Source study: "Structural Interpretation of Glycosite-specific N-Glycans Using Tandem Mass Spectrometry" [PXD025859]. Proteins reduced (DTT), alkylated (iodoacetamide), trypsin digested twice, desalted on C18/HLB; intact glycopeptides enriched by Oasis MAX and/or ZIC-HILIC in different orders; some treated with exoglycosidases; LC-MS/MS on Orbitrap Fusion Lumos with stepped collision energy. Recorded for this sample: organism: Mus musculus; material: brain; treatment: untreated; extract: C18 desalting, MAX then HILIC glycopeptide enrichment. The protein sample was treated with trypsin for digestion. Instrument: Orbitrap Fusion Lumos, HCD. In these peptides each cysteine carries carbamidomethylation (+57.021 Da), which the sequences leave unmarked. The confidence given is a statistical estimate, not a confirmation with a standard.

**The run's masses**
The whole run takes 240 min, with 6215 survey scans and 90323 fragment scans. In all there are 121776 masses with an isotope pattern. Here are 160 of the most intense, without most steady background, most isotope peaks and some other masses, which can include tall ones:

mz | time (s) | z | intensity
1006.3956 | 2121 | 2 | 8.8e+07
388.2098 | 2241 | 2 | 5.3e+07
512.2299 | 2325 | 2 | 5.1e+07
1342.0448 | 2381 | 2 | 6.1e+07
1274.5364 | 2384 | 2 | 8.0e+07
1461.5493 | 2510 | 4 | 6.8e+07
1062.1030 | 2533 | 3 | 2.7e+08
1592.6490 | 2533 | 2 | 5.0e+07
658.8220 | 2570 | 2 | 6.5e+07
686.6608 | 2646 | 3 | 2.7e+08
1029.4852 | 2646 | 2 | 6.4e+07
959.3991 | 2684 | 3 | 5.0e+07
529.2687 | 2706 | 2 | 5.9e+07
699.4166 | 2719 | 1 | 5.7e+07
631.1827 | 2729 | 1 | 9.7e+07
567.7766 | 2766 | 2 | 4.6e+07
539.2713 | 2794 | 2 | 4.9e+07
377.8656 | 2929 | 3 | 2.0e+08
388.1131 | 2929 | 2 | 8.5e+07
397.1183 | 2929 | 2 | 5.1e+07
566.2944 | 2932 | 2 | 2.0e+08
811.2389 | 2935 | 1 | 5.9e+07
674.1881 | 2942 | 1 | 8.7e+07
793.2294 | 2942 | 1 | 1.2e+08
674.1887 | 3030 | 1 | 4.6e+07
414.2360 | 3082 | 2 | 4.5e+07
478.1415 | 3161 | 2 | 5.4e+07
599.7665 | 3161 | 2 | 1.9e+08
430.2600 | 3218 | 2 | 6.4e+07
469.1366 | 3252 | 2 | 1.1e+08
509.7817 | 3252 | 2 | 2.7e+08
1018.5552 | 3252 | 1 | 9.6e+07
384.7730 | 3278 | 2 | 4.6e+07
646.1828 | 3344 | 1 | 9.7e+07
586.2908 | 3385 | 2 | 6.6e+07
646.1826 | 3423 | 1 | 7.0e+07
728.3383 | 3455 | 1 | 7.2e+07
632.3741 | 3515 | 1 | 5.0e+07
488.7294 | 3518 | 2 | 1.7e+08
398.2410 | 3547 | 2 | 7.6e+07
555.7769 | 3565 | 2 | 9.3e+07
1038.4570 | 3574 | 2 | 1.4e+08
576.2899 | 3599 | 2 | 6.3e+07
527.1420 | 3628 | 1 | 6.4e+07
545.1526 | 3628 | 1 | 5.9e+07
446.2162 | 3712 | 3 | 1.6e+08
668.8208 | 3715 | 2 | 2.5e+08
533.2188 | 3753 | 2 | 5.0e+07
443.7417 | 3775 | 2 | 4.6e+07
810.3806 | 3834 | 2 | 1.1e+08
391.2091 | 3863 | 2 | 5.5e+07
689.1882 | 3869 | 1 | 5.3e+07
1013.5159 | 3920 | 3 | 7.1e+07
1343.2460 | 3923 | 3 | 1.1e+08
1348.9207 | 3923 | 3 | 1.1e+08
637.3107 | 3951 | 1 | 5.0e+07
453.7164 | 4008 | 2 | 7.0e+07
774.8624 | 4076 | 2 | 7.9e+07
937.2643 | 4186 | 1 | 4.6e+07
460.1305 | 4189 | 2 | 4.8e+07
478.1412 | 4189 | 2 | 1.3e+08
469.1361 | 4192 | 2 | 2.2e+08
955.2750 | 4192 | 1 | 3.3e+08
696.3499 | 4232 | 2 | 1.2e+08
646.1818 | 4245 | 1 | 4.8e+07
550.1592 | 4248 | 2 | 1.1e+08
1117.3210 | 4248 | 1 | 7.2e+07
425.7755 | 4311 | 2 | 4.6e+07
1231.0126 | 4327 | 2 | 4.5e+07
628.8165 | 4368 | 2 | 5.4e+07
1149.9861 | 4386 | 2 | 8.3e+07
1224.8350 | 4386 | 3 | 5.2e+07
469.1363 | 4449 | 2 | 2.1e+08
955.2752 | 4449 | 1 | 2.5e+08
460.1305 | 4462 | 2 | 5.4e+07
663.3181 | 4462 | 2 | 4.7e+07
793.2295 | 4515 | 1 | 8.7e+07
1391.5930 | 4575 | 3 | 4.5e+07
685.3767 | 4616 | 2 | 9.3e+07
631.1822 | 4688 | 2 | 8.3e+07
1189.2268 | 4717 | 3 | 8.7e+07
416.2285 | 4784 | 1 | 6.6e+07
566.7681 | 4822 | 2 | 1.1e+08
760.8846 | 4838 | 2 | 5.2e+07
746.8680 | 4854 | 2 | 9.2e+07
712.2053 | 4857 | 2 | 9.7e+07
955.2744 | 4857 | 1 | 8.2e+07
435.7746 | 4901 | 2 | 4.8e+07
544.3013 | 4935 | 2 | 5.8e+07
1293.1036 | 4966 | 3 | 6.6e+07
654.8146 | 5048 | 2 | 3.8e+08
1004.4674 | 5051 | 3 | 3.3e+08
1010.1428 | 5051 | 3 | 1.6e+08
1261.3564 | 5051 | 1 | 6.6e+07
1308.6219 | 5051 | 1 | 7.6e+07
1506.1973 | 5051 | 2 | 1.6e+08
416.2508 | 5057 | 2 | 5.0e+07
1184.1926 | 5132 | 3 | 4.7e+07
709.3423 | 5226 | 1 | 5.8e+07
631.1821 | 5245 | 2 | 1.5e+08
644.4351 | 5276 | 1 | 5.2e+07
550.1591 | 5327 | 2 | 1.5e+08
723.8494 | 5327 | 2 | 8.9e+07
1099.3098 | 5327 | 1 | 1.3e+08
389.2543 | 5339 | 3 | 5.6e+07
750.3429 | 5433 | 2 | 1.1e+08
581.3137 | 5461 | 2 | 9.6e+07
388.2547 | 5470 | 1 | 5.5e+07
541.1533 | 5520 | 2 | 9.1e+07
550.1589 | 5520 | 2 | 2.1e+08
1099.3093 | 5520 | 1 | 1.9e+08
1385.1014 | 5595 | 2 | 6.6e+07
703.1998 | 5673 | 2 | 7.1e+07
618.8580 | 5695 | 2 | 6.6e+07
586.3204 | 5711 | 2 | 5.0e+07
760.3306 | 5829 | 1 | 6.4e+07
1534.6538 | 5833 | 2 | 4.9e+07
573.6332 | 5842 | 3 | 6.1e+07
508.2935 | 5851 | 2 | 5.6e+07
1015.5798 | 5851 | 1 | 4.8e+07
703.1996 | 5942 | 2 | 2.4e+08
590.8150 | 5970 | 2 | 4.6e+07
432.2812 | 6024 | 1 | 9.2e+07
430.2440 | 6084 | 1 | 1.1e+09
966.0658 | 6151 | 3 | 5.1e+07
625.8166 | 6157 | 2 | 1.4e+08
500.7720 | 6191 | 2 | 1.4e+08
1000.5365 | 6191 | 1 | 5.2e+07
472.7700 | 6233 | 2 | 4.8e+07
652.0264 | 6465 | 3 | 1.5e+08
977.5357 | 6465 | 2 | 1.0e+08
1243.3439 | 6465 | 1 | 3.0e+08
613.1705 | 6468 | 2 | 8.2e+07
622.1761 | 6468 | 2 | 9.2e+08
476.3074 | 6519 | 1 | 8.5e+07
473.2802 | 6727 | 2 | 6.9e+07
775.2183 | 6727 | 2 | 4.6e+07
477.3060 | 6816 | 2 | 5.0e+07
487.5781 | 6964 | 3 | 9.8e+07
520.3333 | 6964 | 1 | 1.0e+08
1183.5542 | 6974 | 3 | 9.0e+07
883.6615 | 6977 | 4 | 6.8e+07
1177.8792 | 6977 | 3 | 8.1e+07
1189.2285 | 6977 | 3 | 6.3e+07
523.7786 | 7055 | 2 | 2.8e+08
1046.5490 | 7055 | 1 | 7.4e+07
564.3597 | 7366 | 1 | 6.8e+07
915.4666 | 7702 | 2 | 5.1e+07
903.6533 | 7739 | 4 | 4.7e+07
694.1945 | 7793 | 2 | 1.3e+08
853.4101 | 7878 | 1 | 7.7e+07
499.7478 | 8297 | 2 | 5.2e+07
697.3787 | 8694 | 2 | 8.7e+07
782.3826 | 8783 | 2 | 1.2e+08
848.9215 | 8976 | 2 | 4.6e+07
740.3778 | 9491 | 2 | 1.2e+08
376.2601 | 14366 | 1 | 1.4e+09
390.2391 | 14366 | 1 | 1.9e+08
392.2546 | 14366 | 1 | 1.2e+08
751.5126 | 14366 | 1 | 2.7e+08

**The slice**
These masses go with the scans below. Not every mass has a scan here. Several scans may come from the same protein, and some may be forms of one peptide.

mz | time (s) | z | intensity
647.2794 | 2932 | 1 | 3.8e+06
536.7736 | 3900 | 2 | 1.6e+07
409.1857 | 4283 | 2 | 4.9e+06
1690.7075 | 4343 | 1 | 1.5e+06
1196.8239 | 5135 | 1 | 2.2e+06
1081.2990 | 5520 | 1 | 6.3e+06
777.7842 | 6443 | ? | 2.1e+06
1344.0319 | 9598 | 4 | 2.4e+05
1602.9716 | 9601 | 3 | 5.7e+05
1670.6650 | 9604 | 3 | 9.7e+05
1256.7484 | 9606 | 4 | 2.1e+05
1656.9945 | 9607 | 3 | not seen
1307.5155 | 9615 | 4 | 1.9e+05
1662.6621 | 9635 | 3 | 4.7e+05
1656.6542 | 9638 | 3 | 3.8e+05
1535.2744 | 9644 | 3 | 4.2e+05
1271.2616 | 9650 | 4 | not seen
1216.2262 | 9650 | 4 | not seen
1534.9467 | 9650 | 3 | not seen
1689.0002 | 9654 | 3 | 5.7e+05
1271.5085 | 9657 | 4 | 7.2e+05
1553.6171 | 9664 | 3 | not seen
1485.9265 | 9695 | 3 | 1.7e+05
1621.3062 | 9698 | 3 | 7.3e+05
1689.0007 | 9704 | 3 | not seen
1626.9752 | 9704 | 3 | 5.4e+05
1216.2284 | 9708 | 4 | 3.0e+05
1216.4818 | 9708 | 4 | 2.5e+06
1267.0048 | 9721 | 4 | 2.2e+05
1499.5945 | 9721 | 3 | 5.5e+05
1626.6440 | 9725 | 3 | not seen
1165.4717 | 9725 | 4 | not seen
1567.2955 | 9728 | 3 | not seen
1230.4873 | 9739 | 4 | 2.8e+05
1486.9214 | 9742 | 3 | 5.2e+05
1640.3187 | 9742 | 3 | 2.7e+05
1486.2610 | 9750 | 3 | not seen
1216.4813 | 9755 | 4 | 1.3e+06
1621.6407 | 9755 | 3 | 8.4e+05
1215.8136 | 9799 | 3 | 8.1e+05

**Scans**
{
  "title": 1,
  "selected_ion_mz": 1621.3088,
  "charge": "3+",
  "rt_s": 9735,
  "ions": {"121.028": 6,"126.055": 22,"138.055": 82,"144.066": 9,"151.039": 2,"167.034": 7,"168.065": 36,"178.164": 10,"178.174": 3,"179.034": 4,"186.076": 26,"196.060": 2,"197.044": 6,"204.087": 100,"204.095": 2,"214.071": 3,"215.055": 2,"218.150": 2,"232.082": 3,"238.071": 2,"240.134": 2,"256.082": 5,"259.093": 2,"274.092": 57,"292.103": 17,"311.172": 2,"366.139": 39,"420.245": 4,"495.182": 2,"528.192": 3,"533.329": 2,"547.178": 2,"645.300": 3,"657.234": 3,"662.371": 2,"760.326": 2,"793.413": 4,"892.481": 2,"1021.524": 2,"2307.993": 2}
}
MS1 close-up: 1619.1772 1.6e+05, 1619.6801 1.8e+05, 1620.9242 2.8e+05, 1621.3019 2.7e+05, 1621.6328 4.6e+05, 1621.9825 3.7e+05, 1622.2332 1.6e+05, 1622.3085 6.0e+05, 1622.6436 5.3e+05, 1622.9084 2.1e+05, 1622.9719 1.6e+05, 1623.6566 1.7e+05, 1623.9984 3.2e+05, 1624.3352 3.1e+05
Hits: none found

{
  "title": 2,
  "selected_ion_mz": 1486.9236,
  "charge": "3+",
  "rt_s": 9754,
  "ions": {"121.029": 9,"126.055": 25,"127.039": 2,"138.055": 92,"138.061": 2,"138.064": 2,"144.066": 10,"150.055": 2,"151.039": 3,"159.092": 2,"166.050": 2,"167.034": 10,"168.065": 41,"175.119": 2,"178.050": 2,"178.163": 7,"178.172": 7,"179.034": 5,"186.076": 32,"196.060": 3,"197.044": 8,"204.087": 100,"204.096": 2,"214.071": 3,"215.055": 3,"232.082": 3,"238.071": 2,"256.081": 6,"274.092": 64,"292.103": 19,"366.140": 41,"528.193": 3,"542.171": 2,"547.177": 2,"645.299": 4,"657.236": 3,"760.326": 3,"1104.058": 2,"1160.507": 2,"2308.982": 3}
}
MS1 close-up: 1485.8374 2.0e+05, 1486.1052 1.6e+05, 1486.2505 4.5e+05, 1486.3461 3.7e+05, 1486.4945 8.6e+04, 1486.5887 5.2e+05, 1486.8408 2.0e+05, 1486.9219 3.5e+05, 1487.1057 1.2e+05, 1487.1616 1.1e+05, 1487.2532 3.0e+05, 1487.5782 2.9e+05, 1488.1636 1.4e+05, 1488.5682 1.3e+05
Hits: none found

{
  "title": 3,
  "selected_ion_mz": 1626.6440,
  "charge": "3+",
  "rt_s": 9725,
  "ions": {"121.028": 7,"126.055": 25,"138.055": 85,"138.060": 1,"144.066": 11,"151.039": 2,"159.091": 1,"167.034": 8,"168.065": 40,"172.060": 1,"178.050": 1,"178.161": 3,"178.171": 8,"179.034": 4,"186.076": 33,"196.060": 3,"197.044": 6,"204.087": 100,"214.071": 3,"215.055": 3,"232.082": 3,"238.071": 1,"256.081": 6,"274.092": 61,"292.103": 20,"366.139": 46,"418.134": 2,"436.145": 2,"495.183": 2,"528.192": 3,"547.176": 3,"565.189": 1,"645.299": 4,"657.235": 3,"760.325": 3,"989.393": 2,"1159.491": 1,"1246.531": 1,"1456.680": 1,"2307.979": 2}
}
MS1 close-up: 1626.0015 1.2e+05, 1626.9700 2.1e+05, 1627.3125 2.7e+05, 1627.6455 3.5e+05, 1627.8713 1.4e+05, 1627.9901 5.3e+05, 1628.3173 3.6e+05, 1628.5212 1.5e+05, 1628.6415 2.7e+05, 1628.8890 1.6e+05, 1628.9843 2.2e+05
Hits: unidentified

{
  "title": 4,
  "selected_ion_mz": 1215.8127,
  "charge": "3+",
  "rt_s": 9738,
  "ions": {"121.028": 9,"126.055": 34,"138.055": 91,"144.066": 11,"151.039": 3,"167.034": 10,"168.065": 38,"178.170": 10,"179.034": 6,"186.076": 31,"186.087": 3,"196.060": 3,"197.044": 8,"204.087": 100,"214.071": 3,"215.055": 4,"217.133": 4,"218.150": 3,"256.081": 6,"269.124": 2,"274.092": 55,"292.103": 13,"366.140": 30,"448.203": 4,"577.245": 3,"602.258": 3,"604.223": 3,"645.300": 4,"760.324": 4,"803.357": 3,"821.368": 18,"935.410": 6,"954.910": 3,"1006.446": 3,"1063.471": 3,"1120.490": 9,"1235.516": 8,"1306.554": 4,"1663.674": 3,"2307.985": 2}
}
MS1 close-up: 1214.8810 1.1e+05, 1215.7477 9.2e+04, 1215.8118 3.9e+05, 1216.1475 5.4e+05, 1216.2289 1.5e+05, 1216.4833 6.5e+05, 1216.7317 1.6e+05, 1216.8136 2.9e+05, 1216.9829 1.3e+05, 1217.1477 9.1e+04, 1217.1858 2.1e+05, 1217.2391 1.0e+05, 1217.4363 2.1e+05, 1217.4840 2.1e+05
Hits: none found

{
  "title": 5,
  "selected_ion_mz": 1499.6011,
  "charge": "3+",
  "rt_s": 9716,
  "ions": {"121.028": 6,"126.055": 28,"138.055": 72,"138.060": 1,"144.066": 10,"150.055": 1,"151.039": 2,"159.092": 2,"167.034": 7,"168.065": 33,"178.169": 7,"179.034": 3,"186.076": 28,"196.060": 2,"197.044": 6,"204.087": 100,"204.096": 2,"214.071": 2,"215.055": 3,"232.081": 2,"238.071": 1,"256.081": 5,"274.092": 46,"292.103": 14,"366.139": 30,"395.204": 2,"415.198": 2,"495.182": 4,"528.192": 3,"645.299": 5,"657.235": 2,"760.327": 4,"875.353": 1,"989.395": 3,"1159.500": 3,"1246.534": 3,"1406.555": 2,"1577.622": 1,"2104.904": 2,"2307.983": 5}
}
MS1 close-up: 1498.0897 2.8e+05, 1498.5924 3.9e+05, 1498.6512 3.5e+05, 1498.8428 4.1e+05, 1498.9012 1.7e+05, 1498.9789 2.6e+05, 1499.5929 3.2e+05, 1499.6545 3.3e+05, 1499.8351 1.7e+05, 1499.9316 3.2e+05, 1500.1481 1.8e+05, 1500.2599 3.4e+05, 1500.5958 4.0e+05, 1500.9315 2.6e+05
Hits:
- LDWLGNCSGLNDDSYGYR, glycosylated (about 2392 Da of glycan, composition uncertain): 90%
What each peak is: {"y3": 395.204, "y5": 645.299, "y6": 760.327, "y7": 875.353, "y8": 989.395, "y10": 1159.500, "y11": 1246.534, "y12": 1406.555, "y14": 1577.622, "b3": 415.198, "HexNAc fragment oxonium": 138.055, "HexNAc fragment oxonium": 144.066, "HexNAc-2H2O oxonium": 168.065, "HexNAc-H2O oxonium": 186.076, "HexNAc oxonium": 204.087, "NeuAc-H2O oxonium": 274.092, "NeuAc oxonium": 292.103, "HexHexNAc oxonium": 366.139, "Hex2HexNAc oxonium": 528.192, "HexHexNAcNeuAc oxonium": 657.235, "Y0": 2104.904, "Y1": 2307.983, "imm W": 159.092}

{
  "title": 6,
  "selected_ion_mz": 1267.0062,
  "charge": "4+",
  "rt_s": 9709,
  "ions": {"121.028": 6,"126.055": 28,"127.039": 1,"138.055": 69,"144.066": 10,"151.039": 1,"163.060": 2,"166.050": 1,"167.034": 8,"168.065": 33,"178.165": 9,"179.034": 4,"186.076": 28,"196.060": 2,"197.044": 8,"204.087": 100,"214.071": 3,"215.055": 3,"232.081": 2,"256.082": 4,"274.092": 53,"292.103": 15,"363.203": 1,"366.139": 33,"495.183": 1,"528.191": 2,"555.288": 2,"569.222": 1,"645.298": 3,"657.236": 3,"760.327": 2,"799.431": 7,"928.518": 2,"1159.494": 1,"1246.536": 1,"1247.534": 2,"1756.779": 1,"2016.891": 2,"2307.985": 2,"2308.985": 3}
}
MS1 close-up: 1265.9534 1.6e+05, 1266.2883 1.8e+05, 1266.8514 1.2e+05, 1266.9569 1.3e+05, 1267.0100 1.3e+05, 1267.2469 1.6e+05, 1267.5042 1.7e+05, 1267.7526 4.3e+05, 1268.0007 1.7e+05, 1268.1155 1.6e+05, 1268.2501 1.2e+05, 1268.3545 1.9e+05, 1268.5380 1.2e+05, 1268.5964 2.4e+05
Hits: none found

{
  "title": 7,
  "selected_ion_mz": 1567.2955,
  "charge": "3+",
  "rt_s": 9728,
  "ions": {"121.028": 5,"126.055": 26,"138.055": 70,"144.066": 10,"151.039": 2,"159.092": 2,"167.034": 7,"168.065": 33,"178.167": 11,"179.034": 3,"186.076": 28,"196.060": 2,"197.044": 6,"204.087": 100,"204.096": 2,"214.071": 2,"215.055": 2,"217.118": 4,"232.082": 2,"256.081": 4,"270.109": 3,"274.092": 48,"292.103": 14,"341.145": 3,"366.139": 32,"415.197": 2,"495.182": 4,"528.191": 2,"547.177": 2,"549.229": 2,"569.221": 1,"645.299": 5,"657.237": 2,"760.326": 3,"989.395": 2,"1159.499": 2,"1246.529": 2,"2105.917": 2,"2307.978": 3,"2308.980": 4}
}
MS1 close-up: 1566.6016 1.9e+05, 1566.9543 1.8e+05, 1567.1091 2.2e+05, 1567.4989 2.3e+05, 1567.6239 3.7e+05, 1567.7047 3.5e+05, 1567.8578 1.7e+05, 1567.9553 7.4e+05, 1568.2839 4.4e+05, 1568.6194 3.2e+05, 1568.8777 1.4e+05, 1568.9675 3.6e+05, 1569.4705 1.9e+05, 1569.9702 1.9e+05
Hits: unidentified

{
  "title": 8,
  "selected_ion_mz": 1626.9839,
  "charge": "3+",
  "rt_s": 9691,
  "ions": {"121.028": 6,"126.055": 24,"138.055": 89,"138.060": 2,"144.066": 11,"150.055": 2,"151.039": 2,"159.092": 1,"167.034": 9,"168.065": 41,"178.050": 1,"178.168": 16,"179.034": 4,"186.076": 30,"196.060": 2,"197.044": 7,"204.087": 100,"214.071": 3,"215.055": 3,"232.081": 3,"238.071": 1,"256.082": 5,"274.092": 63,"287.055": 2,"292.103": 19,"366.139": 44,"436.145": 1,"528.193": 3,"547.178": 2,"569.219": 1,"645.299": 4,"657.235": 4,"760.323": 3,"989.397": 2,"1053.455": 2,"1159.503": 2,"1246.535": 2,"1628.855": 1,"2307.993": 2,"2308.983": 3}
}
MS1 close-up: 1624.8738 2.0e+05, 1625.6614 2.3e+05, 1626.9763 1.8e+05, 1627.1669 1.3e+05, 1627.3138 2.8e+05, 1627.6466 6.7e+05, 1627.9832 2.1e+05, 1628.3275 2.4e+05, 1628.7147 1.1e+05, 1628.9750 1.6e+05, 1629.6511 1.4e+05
Hits: unknown

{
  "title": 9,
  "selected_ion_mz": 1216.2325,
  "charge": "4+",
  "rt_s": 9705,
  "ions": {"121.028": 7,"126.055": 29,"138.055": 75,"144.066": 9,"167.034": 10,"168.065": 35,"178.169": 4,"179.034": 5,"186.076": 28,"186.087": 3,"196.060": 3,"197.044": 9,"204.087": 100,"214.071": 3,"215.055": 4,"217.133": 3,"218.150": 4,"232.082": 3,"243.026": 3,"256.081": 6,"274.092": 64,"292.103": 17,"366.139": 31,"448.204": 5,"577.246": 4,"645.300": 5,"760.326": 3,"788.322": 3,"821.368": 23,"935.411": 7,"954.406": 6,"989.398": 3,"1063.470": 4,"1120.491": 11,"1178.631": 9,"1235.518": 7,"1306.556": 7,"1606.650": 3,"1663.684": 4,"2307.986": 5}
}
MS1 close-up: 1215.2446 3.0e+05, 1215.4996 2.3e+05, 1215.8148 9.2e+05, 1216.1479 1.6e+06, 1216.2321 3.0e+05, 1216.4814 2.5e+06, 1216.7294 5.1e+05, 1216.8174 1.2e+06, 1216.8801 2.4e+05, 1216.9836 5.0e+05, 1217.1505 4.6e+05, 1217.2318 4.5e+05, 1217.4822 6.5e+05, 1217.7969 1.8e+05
Hits: not identified

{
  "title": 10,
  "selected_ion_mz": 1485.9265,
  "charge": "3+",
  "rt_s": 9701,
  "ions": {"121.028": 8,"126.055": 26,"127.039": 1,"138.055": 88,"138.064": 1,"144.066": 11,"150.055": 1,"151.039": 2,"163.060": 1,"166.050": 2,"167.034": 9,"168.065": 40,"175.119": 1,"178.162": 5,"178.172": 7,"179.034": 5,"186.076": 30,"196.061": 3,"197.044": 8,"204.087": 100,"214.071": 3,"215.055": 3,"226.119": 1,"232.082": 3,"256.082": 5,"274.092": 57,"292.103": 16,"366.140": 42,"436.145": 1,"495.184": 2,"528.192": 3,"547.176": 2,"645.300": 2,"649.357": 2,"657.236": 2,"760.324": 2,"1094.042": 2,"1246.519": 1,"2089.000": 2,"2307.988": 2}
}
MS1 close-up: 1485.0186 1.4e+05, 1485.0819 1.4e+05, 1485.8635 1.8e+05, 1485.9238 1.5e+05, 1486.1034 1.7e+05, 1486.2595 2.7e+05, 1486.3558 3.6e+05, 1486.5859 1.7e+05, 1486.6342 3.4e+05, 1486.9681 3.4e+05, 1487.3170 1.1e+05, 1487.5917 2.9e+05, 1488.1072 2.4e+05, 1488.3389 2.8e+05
Hits: unknown

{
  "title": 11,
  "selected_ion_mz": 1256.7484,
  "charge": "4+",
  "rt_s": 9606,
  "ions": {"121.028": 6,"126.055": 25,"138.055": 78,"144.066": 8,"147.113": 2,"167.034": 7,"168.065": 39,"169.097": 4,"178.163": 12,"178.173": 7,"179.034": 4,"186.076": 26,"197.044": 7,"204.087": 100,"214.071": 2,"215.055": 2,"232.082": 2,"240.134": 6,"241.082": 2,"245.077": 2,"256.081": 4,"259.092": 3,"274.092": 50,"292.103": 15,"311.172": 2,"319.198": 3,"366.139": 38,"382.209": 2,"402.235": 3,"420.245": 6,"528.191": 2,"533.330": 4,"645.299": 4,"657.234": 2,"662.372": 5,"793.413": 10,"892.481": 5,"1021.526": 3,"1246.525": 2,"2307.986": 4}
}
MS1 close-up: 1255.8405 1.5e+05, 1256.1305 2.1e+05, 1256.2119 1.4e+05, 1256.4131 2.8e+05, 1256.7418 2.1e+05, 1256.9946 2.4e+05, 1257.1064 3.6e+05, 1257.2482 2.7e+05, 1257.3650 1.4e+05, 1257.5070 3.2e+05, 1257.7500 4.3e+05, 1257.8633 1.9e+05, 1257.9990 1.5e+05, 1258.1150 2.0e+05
Hits: not identified

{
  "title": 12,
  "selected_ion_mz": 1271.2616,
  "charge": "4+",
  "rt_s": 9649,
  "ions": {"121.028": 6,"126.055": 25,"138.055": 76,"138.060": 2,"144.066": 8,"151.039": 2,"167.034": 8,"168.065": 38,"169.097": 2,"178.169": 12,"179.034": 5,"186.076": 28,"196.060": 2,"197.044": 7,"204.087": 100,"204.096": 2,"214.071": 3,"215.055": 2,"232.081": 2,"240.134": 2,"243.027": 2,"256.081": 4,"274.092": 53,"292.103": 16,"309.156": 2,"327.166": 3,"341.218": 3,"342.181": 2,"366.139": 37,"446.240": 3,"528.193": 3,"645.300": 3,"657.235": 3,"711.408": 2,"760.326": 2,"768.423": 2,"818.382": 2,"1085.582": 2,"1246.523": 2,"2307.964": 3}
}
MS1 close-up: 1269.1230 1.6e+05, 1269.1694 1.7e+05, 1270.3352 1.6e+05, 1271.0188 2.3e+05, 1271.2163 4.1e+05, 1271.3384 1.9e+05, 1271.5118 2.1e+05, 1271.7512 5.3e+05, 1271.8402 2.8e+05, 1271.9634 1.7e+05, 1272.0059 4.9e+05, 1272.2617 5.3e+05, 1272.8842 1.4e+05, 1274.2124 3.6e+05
Hits: no confident match

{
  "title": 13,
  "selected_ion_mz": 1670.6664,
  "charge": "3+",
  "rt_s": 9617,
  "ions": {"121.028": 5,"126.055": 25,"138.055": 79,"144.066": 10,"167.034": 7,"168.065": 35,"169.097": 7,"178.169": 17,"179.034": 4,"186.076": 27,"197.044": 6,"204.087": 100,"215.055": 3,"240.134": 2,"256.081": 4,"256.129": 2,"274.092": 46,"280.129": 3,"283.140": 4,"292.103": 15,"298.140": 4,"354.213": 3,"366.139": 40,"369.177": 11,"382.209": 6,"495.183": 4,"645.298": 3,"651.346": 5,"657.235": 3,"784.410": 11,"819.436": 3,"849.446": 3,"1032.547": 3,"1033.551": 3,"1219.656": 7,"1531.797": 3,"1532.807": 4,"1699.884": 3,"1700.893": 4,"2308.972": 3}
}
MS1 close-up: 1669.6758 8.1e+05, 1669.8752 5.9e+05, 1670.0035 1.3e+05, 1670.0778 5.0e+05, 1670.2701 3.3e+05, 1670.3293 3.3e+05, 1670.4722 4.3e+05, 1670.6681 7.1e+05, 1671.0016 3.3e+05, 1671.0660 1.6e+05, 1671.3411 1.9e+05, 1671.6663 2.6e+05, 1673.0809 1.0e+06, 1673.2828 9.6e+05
Hits: unassigned

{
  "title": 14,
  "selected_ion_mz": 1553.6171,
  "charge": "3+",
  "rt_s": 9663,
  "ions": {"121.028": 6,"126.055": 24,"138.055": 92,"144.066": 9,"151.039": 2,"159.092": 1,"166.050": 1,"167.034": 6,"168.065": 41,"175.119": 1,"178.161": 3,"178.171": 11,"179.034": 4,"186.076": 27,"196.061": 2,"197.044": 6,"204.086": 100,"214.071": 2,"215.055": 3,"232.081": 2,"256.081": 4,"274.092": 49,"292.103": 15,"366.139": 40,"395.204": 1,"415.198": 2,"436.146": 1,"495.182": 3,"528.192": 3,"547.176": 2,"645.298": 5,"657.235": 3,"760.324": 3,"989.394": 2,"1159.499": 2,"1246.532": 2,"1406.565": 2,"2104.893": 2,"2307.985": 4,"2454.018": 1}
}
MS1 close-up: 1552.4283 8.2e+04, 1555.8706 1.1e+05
Hits:
- LDWLGN[+2553.9097]CSGLNDDSYGYR: 90%
What each peak is: {"y1": 175.119, "y3": 395.204, "y5": 645.298, "y6": 760.324, "y8": 989.394, "y10": 1159.499, "y11": 1246.532, "y12": 1406.565, "b3": 415.198, "HexNAc fragment oxonium": 138.055, "HexNAc fragment oxonium": 144.066, "HexNAc-2H2O oxonium": 168.065, "HexNAc-H2O oxonium": 186.076, "HexNAc oxonium": 204.086, "NeuAc-H2O oxonium": 274.092, "NeuAc oxonium": 292.103, "HexHexNAc oxonium": 366.139, "Hex2HexNAc oxonium": 528.192, "HexHexNAcNeuAc oxonium": 657.235, "Y0": 2104.893, "Y1": 2307.985, "Y1+Fuc": 2454.018, "imm W": 159.092}

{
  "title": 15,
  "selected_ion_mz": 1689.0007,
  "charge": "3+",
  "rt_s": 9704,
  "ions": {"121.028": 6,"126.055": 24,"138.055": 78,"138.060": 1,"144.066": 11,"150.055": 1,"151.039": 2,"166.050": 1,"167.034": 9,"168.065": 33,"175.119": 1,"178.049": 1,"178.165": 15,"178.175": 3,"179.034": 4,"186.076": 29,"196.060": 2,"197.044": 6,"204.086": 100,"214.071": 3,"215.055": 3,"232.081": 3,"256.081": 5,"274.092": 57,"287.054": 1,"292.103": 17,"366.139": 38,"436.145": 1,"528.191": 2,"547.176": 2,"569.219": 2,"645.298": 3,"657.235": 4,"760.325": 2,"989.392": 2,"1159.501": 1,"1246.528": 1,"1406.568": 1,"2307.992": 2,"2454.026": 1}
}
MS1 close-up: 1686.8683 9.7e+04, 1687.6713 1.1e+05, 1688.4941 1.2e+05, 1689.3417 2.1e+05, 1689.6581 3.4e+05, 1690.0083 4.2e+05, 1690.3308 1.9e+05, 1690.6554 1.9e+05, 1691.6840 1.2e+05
Hits:
- LDWLGN[+2960.0685]CSGLNDDSYGYR: 90%
What each peak is: {"y1": 175.119, "y5": 645.298, "y6": 760.325, "y8": 989.392, "y10": 1159.501, "y11": 1246.528, "y12": 1406.568, "HexNAc fragment oxonium": 138.055, "HexNAc fragment oxonium": 144.066, "HexNAc-2H2O oxonium": 168.065, "HexNAc-H2O oxonium": 186.076, "HexNAc oxonium": 204.086, "NeuAc-H2O oxonium": 274.092, "NeuAc oxonium": 292.103, "HexHexNAc oxonium": 366.139, "Hex2HexNAc oxonium": 528.191, "HexHexNAcNeuAc oxonium": 657.235, "Y1": 2307.992, "Y1+Fuc": 2454.026}

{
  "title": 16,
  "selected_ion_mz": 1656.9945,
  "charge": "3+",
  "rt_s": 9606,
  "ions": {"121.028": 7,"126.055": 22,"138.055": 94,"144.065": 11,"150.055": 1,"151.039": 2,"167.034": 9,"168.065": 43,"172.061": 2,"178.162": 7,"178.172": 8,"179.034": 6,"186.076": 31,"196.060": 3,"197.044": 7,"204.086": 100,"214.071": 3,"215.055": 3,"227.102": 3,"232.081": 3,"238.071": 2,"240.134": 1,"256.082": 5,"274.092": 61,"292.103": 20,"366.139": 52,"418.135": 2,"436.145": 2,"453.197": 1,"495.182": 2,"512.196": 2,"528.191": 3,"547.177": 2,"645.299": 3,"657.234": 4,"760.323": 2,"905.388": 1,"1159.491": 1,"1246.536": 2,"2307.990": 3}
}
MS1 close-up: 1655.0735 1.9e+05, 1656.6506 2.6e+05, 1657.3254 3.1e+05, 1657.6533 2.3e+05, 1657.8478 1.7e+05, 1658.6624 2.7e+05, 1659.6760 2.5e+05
Hits: no reliable match

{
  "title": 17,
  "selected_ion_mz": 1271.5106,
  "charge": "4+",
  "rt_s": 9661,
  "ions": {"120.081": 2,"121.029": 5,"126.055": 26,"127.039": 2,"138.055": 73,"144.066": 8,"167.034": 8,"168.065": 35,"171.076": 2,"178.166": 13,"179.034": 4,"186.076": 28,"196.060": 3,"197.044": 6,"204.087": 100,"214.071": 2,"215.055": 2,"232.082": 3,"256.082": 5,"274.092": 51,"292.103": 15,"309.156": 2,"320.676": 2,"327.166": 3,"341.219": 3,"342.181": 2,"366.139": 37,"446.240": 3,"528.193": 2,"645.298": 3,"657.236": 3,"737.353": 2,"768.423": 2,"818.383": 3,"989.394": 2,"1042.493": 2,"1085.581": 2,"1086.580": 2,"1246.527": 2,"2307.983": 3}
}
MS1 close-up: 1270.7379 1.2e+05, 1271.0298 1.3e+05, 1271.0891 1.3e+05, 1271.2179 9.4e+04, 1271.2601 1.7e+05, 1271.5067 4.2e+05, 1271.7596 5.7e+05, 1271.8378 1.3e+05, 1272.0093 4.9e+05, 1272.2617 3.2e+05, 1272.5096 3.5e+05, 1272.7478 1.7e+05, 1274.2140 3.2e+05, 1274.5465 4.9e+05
Hits: unassigned

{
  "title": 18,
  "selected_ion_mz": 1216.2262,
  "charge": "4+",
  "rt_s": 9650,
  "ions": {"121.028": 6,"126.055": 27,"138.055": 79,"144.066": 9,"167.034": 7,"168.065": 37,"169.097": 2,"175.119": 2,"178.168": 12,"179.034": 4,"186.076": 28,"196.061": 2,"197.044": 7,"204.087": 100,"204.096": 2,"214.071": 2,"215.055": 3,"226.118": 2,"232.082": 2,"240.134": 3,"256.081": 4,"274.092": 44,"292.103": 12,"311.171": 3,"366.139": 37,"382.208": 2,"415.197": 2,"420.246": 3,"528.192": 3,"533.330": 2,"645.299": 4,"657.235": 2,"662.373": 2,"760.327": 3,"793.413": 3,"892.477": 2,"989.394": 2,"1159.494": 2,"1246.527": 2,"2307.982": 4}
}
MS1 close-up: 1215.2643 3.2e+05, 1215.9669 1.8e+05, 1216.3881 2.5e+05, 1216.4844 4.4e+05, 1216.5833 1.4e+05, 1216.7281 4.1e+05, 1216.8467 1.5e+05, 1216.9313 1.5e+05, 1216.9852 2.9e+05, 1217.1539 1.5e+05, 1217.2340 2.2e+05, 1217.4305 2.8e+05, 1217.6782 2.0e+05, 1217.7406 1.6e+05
Hits: none found

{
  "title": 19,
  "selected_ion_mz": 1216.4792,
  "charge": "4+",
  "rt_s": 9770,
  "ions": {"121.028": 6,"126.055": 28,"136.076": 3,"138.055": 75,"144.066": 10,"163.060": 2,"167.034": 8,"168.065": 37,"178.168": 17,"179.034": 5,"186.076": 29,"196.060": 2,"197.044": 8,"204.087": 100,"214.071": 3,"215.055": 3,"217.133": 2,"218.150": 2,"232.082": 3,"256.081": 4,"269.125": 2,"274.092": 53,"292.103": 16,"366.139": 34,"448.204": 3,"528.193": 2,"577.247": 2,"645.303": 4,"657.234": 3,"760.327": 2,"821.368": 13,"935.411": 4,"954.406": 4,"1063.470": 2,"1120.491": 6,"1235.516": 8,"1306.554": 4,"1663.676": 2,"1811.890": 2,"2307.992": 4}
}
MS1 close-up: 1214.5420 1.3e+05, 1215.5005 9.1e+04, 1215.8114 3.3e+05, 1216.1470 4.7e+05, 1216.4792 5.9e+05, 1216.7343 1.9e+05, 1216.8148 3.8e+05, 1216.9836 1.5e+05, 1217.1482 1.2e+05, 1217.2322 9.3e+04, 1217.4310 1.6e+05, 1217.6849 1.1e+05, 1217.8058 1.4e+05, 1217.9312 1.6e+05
Hits: no reliable match

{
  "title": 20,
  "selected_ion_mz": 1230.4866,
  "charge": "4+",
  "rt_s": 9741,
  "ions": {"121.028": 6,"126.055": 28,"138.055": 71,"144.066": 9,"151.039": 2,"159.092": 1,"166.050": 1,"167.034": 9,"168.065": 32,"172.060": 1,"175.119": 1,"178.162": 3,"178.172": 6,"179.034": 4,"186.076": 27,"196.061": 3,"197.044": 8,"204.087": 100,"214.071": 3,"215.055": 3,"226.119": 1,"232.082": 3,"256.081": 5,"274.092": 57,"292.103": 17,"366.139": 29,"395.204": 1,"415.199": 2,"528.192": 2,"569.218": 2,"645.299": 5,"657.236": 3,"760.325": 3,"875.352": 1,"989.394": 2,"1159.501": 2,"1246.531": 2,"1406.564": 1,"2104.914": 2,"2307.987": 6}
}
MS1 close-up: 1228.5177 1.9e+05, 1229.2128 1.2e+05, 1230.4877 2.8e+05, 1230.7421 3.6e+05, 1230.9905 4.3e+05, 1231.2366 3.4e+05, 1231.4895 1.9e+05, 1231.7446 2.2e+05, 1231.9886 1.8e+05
Hits:
- LDWLGN[+2814.0106]CSGLNDDSYGYR: 90%
What each peak is: {"y1": 175.119, "y3": 395.204, "y5": 645.299, "y6": 760.325, "y7": 875.352, "y8": 989.394, "y10": 1159.501, "y11": 1246.531, "y12": 1406.564, "b3": 415.199, "HexNAc fragment oxonium": 138.055, "HexNAc fragment oxonium": 144.066, "HexNAc-2H2O oxonium": 168.065, "HexNAc-H2O oxonium": 186.076, "HexNAc oxonium": 204.087, "NeuAc-H2O oxonium": 274.092, "NeuAc oxonium": 292.103, "HexHexNAc oxonium": 366.139, "Hex2HexNAc oxonium": 528.192, "HexHexNAcNeuAc oxonium": 657.236, "Y0": 2104.914, "Y1": 2307.987, "imm W": 159.092}

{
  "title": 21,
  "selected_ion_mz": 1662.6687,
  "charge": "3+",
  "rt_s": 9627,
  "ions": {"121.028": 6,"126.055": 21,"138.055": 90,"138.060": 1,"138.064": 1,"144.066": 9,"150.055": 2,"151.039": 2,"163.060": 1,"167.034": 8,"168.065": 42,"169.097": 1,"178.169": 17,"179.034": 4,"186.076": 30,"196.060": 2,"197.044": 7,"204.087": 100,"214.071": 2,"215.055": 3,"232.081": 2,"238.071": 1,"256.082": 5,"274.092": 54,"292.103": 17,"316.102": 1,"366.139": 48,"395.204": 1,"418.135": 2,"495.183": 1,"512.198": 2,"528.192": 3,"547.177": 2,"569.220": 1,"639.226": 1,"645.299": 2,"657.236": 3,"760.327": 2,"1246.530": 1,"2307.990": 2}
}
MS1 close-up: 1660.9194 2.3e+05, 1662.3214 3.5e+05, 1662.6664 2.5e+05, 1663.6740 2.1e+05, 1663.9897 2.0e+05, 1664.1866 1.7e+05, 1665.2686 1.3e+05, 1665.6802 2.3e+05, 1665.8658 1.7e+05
Hits: unassigned

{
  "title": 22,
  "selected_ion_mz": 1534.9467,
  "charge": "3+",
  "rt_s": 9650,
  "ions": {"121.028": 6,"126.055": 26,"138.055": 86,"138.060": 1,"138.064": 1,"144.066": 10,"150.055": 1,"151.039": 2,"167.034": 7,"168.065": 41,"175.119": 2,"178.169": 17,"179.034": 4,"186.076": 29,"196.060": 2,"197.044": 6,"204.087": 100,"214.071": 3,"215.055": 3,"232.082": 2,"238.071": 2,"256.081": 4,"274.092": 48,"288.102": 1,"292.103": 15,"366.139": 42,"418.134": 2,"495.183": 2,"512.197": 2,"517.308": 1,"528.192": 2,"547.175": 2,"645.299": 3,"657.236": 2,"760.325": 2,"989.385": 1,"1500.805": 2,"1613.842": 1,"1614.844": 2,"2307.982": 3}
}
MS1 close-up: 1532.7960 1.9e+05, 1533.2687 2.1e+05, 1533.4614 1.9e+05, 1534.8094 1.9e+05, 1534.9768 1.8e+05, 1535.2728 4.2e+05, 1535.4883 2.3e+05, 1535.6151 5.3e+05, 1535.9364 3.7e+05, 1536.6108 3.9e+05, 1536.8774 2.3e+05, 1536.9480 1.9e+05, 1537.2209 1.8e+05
Hits: no reliable match

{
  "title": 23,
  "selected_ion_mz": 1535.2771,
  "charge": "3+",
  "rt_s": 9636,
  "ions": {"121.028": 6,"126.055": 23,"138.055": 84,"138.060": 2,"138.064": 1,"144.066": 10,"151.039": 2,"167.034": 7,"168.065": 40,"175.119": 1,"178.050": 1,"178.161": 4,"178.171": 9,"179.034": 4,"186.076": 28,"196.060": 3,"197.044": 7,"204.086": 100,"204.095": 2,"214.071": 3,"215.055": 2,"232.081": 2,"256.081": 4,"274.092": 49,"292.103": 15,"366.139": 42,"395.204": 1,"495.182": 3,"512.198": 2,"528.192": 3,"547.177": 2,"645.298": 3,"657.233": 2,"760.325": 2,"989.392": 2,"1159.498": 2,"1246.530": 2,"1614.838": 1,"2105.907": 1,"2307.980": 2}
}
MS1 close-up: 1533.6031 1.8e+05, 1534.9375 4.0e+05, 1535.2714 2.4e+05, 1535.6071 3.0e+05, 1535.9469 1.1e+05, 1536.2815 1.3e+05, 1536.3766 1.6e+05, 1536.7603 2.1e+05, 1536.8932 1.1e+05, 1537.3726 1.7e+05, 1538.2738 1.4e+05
Hits: no peptide assigned

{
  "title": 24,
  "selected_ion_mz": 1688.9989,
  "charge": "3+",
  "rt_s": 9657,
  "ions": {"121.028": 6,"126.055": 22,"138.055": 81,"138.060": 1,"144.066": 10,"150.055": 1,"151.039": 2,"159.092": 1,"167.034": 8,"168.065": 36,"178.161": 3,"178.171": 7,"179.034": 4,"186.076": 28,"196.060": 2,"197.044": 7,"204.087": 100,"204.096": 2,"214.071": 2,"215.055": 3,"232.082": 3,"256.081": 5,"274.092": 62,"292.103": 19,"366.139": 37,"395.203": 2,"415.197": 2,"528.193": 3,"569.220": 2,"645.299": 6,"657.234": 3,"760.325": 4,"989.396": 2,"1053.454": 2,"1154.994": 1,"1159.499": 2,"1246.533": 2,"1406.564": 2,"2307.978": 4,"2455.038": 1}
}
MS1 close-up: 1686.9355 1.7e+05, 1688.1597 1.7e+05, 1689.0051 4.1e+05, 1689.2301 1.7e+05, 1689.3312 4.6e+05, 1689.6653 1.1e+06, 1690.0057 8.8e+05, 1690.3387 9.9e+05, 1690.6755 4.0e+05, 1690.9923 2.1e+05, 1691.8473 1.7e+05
Hits: no reliable match

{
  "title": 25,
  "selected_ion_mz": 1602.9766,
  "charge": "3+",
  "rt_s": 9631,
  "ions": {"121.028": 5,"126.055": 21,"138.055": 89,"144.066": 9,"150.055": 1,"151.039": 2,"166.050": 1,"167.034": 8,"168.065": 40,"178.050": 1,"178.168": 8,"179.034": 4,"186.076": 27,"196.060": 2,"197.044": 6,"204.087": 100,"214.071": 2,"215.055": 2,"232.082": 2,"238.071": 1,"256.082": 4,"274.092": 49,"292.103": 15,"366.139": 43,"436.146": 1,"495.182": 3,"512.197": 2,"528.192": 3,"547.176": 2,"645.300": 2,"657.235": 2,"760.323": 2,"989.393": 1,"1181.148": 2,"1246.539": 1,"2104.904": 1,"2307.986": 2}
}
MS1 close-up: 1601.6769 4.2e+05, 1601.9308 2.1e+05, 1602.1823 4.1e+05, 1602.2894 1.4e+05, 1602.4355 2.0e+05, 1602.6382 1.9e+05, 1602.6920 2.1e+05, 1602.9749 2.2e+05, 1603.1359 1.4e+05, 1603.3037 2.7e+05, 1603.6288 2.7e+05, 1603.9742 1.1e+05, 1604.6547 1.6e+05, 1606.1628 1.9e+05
Hits:
- LDWLGNCSGLNDDSYGYR plus an N-glycan near 2702 Da; its composition is open: 90%
What each peak is: {"y5": 645.300, "y6": 760.323, "y8": 989.393, "y11": 1246.539, "HexNAc fragment oxonium": 138.055, "HexNAc fragment oxonium": 144.066, "HexNAc-2H2O oxonium": 168.065, "HexNAc-H2O oxonium": 186.076, "HexNAc oxonium": 204.087, "HexHexNAc oxonium": 366.139, "HexHexNAcFuc oxonium": 512.197, "Hex2HexNAc oxonium": 528.192, "Y0": 2104.904, "Y1": 2307.986}

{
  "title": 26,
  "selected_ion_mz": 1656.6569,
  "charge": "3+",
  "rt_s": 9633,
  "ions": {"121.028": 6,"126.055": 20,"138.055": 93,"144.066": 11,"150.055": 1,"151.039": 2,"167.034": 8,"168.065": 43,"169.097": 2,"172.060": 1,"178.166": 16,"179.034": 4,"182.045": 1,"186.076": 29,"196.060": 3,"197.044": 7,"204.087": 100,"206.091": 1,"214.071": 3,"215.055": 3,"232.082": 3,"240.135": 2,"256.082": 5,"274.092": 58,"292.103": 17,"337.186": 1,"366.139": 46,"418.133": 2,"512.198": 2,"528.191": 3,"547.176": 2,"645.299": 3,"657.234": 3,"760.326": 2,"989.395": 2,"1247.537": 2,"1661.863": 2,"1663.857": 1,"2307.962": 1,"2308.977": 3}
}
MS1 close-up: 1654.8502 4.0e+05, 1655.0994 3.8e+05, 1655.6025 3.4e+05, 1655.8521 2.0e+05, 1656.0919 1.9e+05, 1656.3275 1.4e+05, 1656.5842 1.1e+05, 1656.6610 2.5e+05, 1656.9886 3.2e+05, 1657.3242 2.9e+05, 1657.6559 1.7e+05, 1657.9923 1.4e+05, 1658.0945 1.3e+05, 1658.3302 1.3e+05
Hits: unknown

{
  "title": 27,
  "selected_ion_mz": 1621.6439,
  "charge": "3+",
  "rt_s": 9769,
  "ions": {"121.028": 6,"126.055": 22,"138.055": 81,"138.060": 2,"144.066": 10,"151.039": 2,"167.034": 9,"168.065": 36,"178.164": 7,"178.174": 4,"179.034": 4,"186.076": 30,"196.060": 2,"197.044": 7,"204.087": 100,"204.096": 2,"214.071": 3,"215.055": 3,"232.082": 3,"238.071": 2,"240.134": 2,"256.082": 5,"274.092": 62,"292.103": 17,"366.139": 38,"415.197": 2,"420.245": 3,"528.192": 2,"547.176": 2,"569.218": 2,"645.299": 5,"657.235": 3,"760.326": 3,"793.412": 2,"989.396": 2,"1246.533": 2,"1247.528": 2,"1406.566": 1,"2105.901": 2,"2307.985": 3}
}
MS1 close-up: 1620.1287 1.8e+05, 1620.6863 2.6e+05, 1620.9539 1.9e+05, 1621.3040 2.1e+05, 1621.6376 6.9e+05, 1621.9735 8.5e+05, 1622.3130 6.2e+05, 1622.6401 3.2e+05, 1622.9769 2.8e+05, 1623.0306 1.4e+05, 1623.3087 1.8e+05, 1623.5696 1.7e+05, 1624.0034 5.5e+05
Hits: no reliable match

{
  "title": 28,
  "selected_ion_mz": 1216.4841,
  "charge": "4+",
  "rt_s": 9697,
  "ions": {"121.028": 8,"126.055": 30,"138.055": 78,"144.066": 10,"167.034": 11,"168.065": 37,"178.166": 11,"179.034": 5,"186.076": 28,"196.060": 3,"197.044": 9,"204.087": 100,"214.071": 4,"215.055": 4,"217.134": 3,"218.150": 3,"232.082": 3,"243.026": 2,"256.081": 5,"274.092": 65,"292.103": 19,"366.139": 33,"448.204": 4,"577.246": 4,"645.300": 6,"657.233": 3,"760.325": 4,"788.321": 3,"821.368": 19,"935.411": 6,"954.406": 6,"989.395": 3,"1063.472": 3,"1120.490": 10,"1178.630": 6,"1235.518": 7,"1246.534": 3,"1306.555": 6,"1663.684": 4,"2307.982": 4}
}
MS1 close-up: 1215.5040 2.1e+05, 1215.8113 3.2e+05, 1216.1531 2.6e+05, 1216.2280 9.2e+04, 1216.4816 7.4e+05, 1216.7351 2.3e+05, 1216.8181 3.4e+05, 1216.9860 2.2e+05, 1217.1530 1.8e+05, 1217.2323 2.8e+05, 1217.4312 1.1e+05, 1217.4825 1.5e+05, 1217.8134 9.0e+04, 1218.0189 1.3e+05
Hits: unassigned

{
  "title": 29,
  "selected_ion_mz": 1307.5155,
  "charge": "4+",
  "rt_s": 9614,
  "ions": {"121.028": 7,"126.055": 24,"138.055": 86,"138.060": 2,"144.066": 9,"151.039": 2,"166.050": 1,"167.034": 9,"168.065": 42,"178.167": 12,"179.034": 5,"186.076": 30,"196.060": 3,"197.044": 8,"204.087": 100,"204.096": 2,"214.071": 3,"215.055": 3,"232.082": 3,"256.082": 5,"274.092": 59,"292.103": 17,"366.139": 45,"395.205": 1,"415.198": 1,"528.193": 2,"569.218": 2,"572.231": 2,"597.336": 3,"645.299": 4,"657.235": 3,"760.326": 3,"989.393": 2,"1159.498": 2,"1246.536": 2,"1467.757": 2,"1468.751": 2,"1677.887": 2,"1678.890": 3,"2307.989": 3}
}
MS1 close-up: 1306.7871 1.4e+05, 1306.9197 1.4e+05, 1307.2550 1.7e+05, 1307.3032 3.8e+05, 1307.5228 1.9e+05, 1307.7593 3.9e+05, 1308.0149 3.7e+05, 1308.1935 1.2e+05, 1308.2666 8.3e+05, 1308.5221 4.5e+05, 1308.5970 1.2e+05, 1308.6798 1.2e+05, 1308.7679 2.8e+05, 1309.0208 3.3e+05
Hits: no confident match

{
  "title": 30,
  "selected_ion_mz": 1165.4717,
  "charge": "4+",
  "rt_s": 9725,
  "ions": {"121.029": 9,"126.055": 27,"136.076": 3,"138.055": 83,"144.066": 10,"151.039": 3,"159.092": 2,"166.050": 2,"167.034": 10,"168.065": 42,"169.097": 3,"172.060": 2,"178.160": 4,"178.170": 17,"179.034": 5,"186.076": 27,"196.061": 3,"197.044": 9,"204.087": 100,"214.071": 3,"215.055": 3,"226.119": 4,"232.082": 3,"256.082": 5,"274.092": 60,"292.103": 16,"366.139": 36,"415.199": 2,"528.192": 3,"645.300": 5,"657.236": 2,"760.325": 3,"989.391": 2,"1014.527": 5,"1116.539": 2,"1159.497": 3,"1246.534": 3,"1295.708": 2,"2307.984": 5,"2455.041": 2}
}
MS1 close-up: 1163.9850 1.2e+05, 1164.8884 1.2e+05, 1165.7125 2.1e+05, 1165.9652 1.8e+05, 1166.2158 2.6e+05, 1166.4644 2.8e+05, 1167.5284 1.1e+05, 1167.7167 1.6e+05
Hits: no reliable match

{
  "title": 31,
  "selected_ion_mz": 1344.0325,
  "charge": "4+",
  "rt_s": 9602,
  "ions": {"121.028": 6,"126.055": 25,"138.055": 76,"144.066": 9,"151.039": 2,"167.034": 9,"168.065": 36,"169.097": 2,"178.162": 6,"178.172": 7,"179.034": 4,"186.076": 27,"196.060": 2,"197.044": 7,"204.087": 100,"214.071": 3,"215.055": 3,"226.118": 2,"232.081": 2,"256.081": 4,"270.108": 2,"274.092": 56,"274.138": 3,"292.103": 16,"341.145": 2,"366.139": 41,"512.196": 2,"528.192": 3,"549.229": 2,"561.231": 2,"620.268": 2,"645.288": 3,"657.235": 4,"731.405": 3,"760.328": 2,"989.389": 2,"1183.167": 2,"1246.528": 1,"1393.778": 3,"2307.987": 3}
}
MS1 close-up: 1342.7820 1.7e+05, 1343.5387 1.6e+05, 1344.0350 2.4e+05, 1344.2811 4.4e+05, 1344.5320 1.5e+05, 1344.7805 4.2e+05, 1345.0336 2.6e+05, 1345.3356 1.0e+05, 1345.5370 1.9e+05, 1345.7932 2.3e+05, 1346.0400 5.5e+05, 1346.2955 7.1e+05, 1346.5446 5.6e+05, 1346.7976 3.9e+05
Hits: no confident match

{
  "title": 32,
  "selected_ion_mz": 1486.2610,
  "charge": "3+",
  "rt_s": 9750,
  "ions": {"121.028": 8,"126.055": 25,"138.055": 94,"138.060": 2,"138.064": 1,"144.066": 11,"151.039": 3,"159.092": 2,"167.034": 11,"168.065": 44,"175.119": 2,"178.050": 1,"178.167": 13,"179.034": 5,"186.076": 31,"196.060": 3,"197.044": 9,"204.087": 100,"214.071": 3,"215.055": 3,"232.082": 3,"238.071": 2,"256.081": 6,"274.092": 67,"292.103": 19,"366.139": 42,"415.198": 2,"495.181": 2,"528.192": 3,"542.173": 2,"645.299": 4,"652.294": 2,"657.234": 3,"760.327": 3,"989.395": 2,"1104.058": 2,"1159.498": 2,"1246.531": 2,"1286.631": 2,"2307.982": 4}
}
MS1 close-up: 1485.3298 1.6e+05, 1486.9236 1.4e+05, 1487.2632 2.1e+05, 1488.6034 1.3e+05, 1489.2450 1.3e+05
Hits: unidentified

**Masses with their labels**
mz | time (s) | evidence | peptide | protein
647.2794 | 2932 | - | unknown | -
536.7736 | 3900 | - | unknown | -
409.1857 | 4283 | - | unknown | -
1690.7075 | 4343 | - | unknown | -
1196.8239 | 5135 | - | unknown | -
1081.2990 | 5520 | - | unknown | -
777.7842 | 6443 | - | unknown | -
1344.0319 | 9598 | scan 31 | unknown | -
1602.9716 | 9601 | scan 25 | LDWLGNCSGLNDDSYGYR plus an N-glycan near 2702 Da; its composition is open | Atp1b1
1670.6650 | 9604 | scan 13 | unknown | -
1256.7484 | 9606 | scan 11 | unknown | -
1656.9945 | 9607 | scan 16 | unknown | -
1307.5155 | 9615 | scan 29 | unknown | -
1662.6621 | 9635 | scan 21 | unknown | -
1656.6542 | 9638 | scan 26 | unknown | -
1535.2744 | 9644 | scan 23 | unknown | -
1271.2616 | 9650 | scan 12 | unknown | -
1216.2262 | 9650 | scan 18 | unknown | -
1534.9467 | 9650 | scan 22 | unknown | -
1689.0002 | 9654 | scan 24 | unknown | -
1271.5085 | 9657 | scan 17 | unknown | -
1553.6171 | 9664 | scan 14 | LDWLGN[+2553.9097]CSGLNDDSYGYR | Atp1b1
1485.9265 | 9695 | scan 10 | unknown | -
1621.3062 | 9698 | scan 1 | unknown | -
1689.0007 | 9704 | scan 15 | LDWLGN[+2960.0685]CSGLNDDSYGYR | Atp1b1
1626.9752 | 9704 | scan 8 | unknown | -
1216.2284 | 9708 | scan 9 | unknown | -
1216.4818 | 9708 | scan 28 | unknown | -
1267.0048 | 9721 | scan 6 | unknown | -
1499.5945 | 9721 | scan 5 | LDWLGNCSGLNDDSYGYR plus an N-glycan near 2392 Da; its composition is open | Atp1b1
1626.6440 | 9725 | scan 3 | unknown | -
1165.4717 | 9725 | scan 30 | unknown | -
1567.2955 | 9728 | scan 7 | unknown | -
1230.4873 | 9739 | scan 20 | LDWLGN[+2814.0106]CSGLNDDSYGYR | Atp1b1
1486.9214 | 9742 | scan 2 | unknown | -
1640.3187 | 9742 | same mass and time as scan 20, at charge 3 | LDWLGN[+2814.0106]CSGLNDDSYGYR | Atp1b1
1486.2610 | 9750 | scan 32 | unknown | -
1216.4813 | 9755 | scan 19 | unknown | -
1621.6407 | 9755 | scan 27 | unknown | -
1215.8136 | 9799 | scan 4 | unknown | -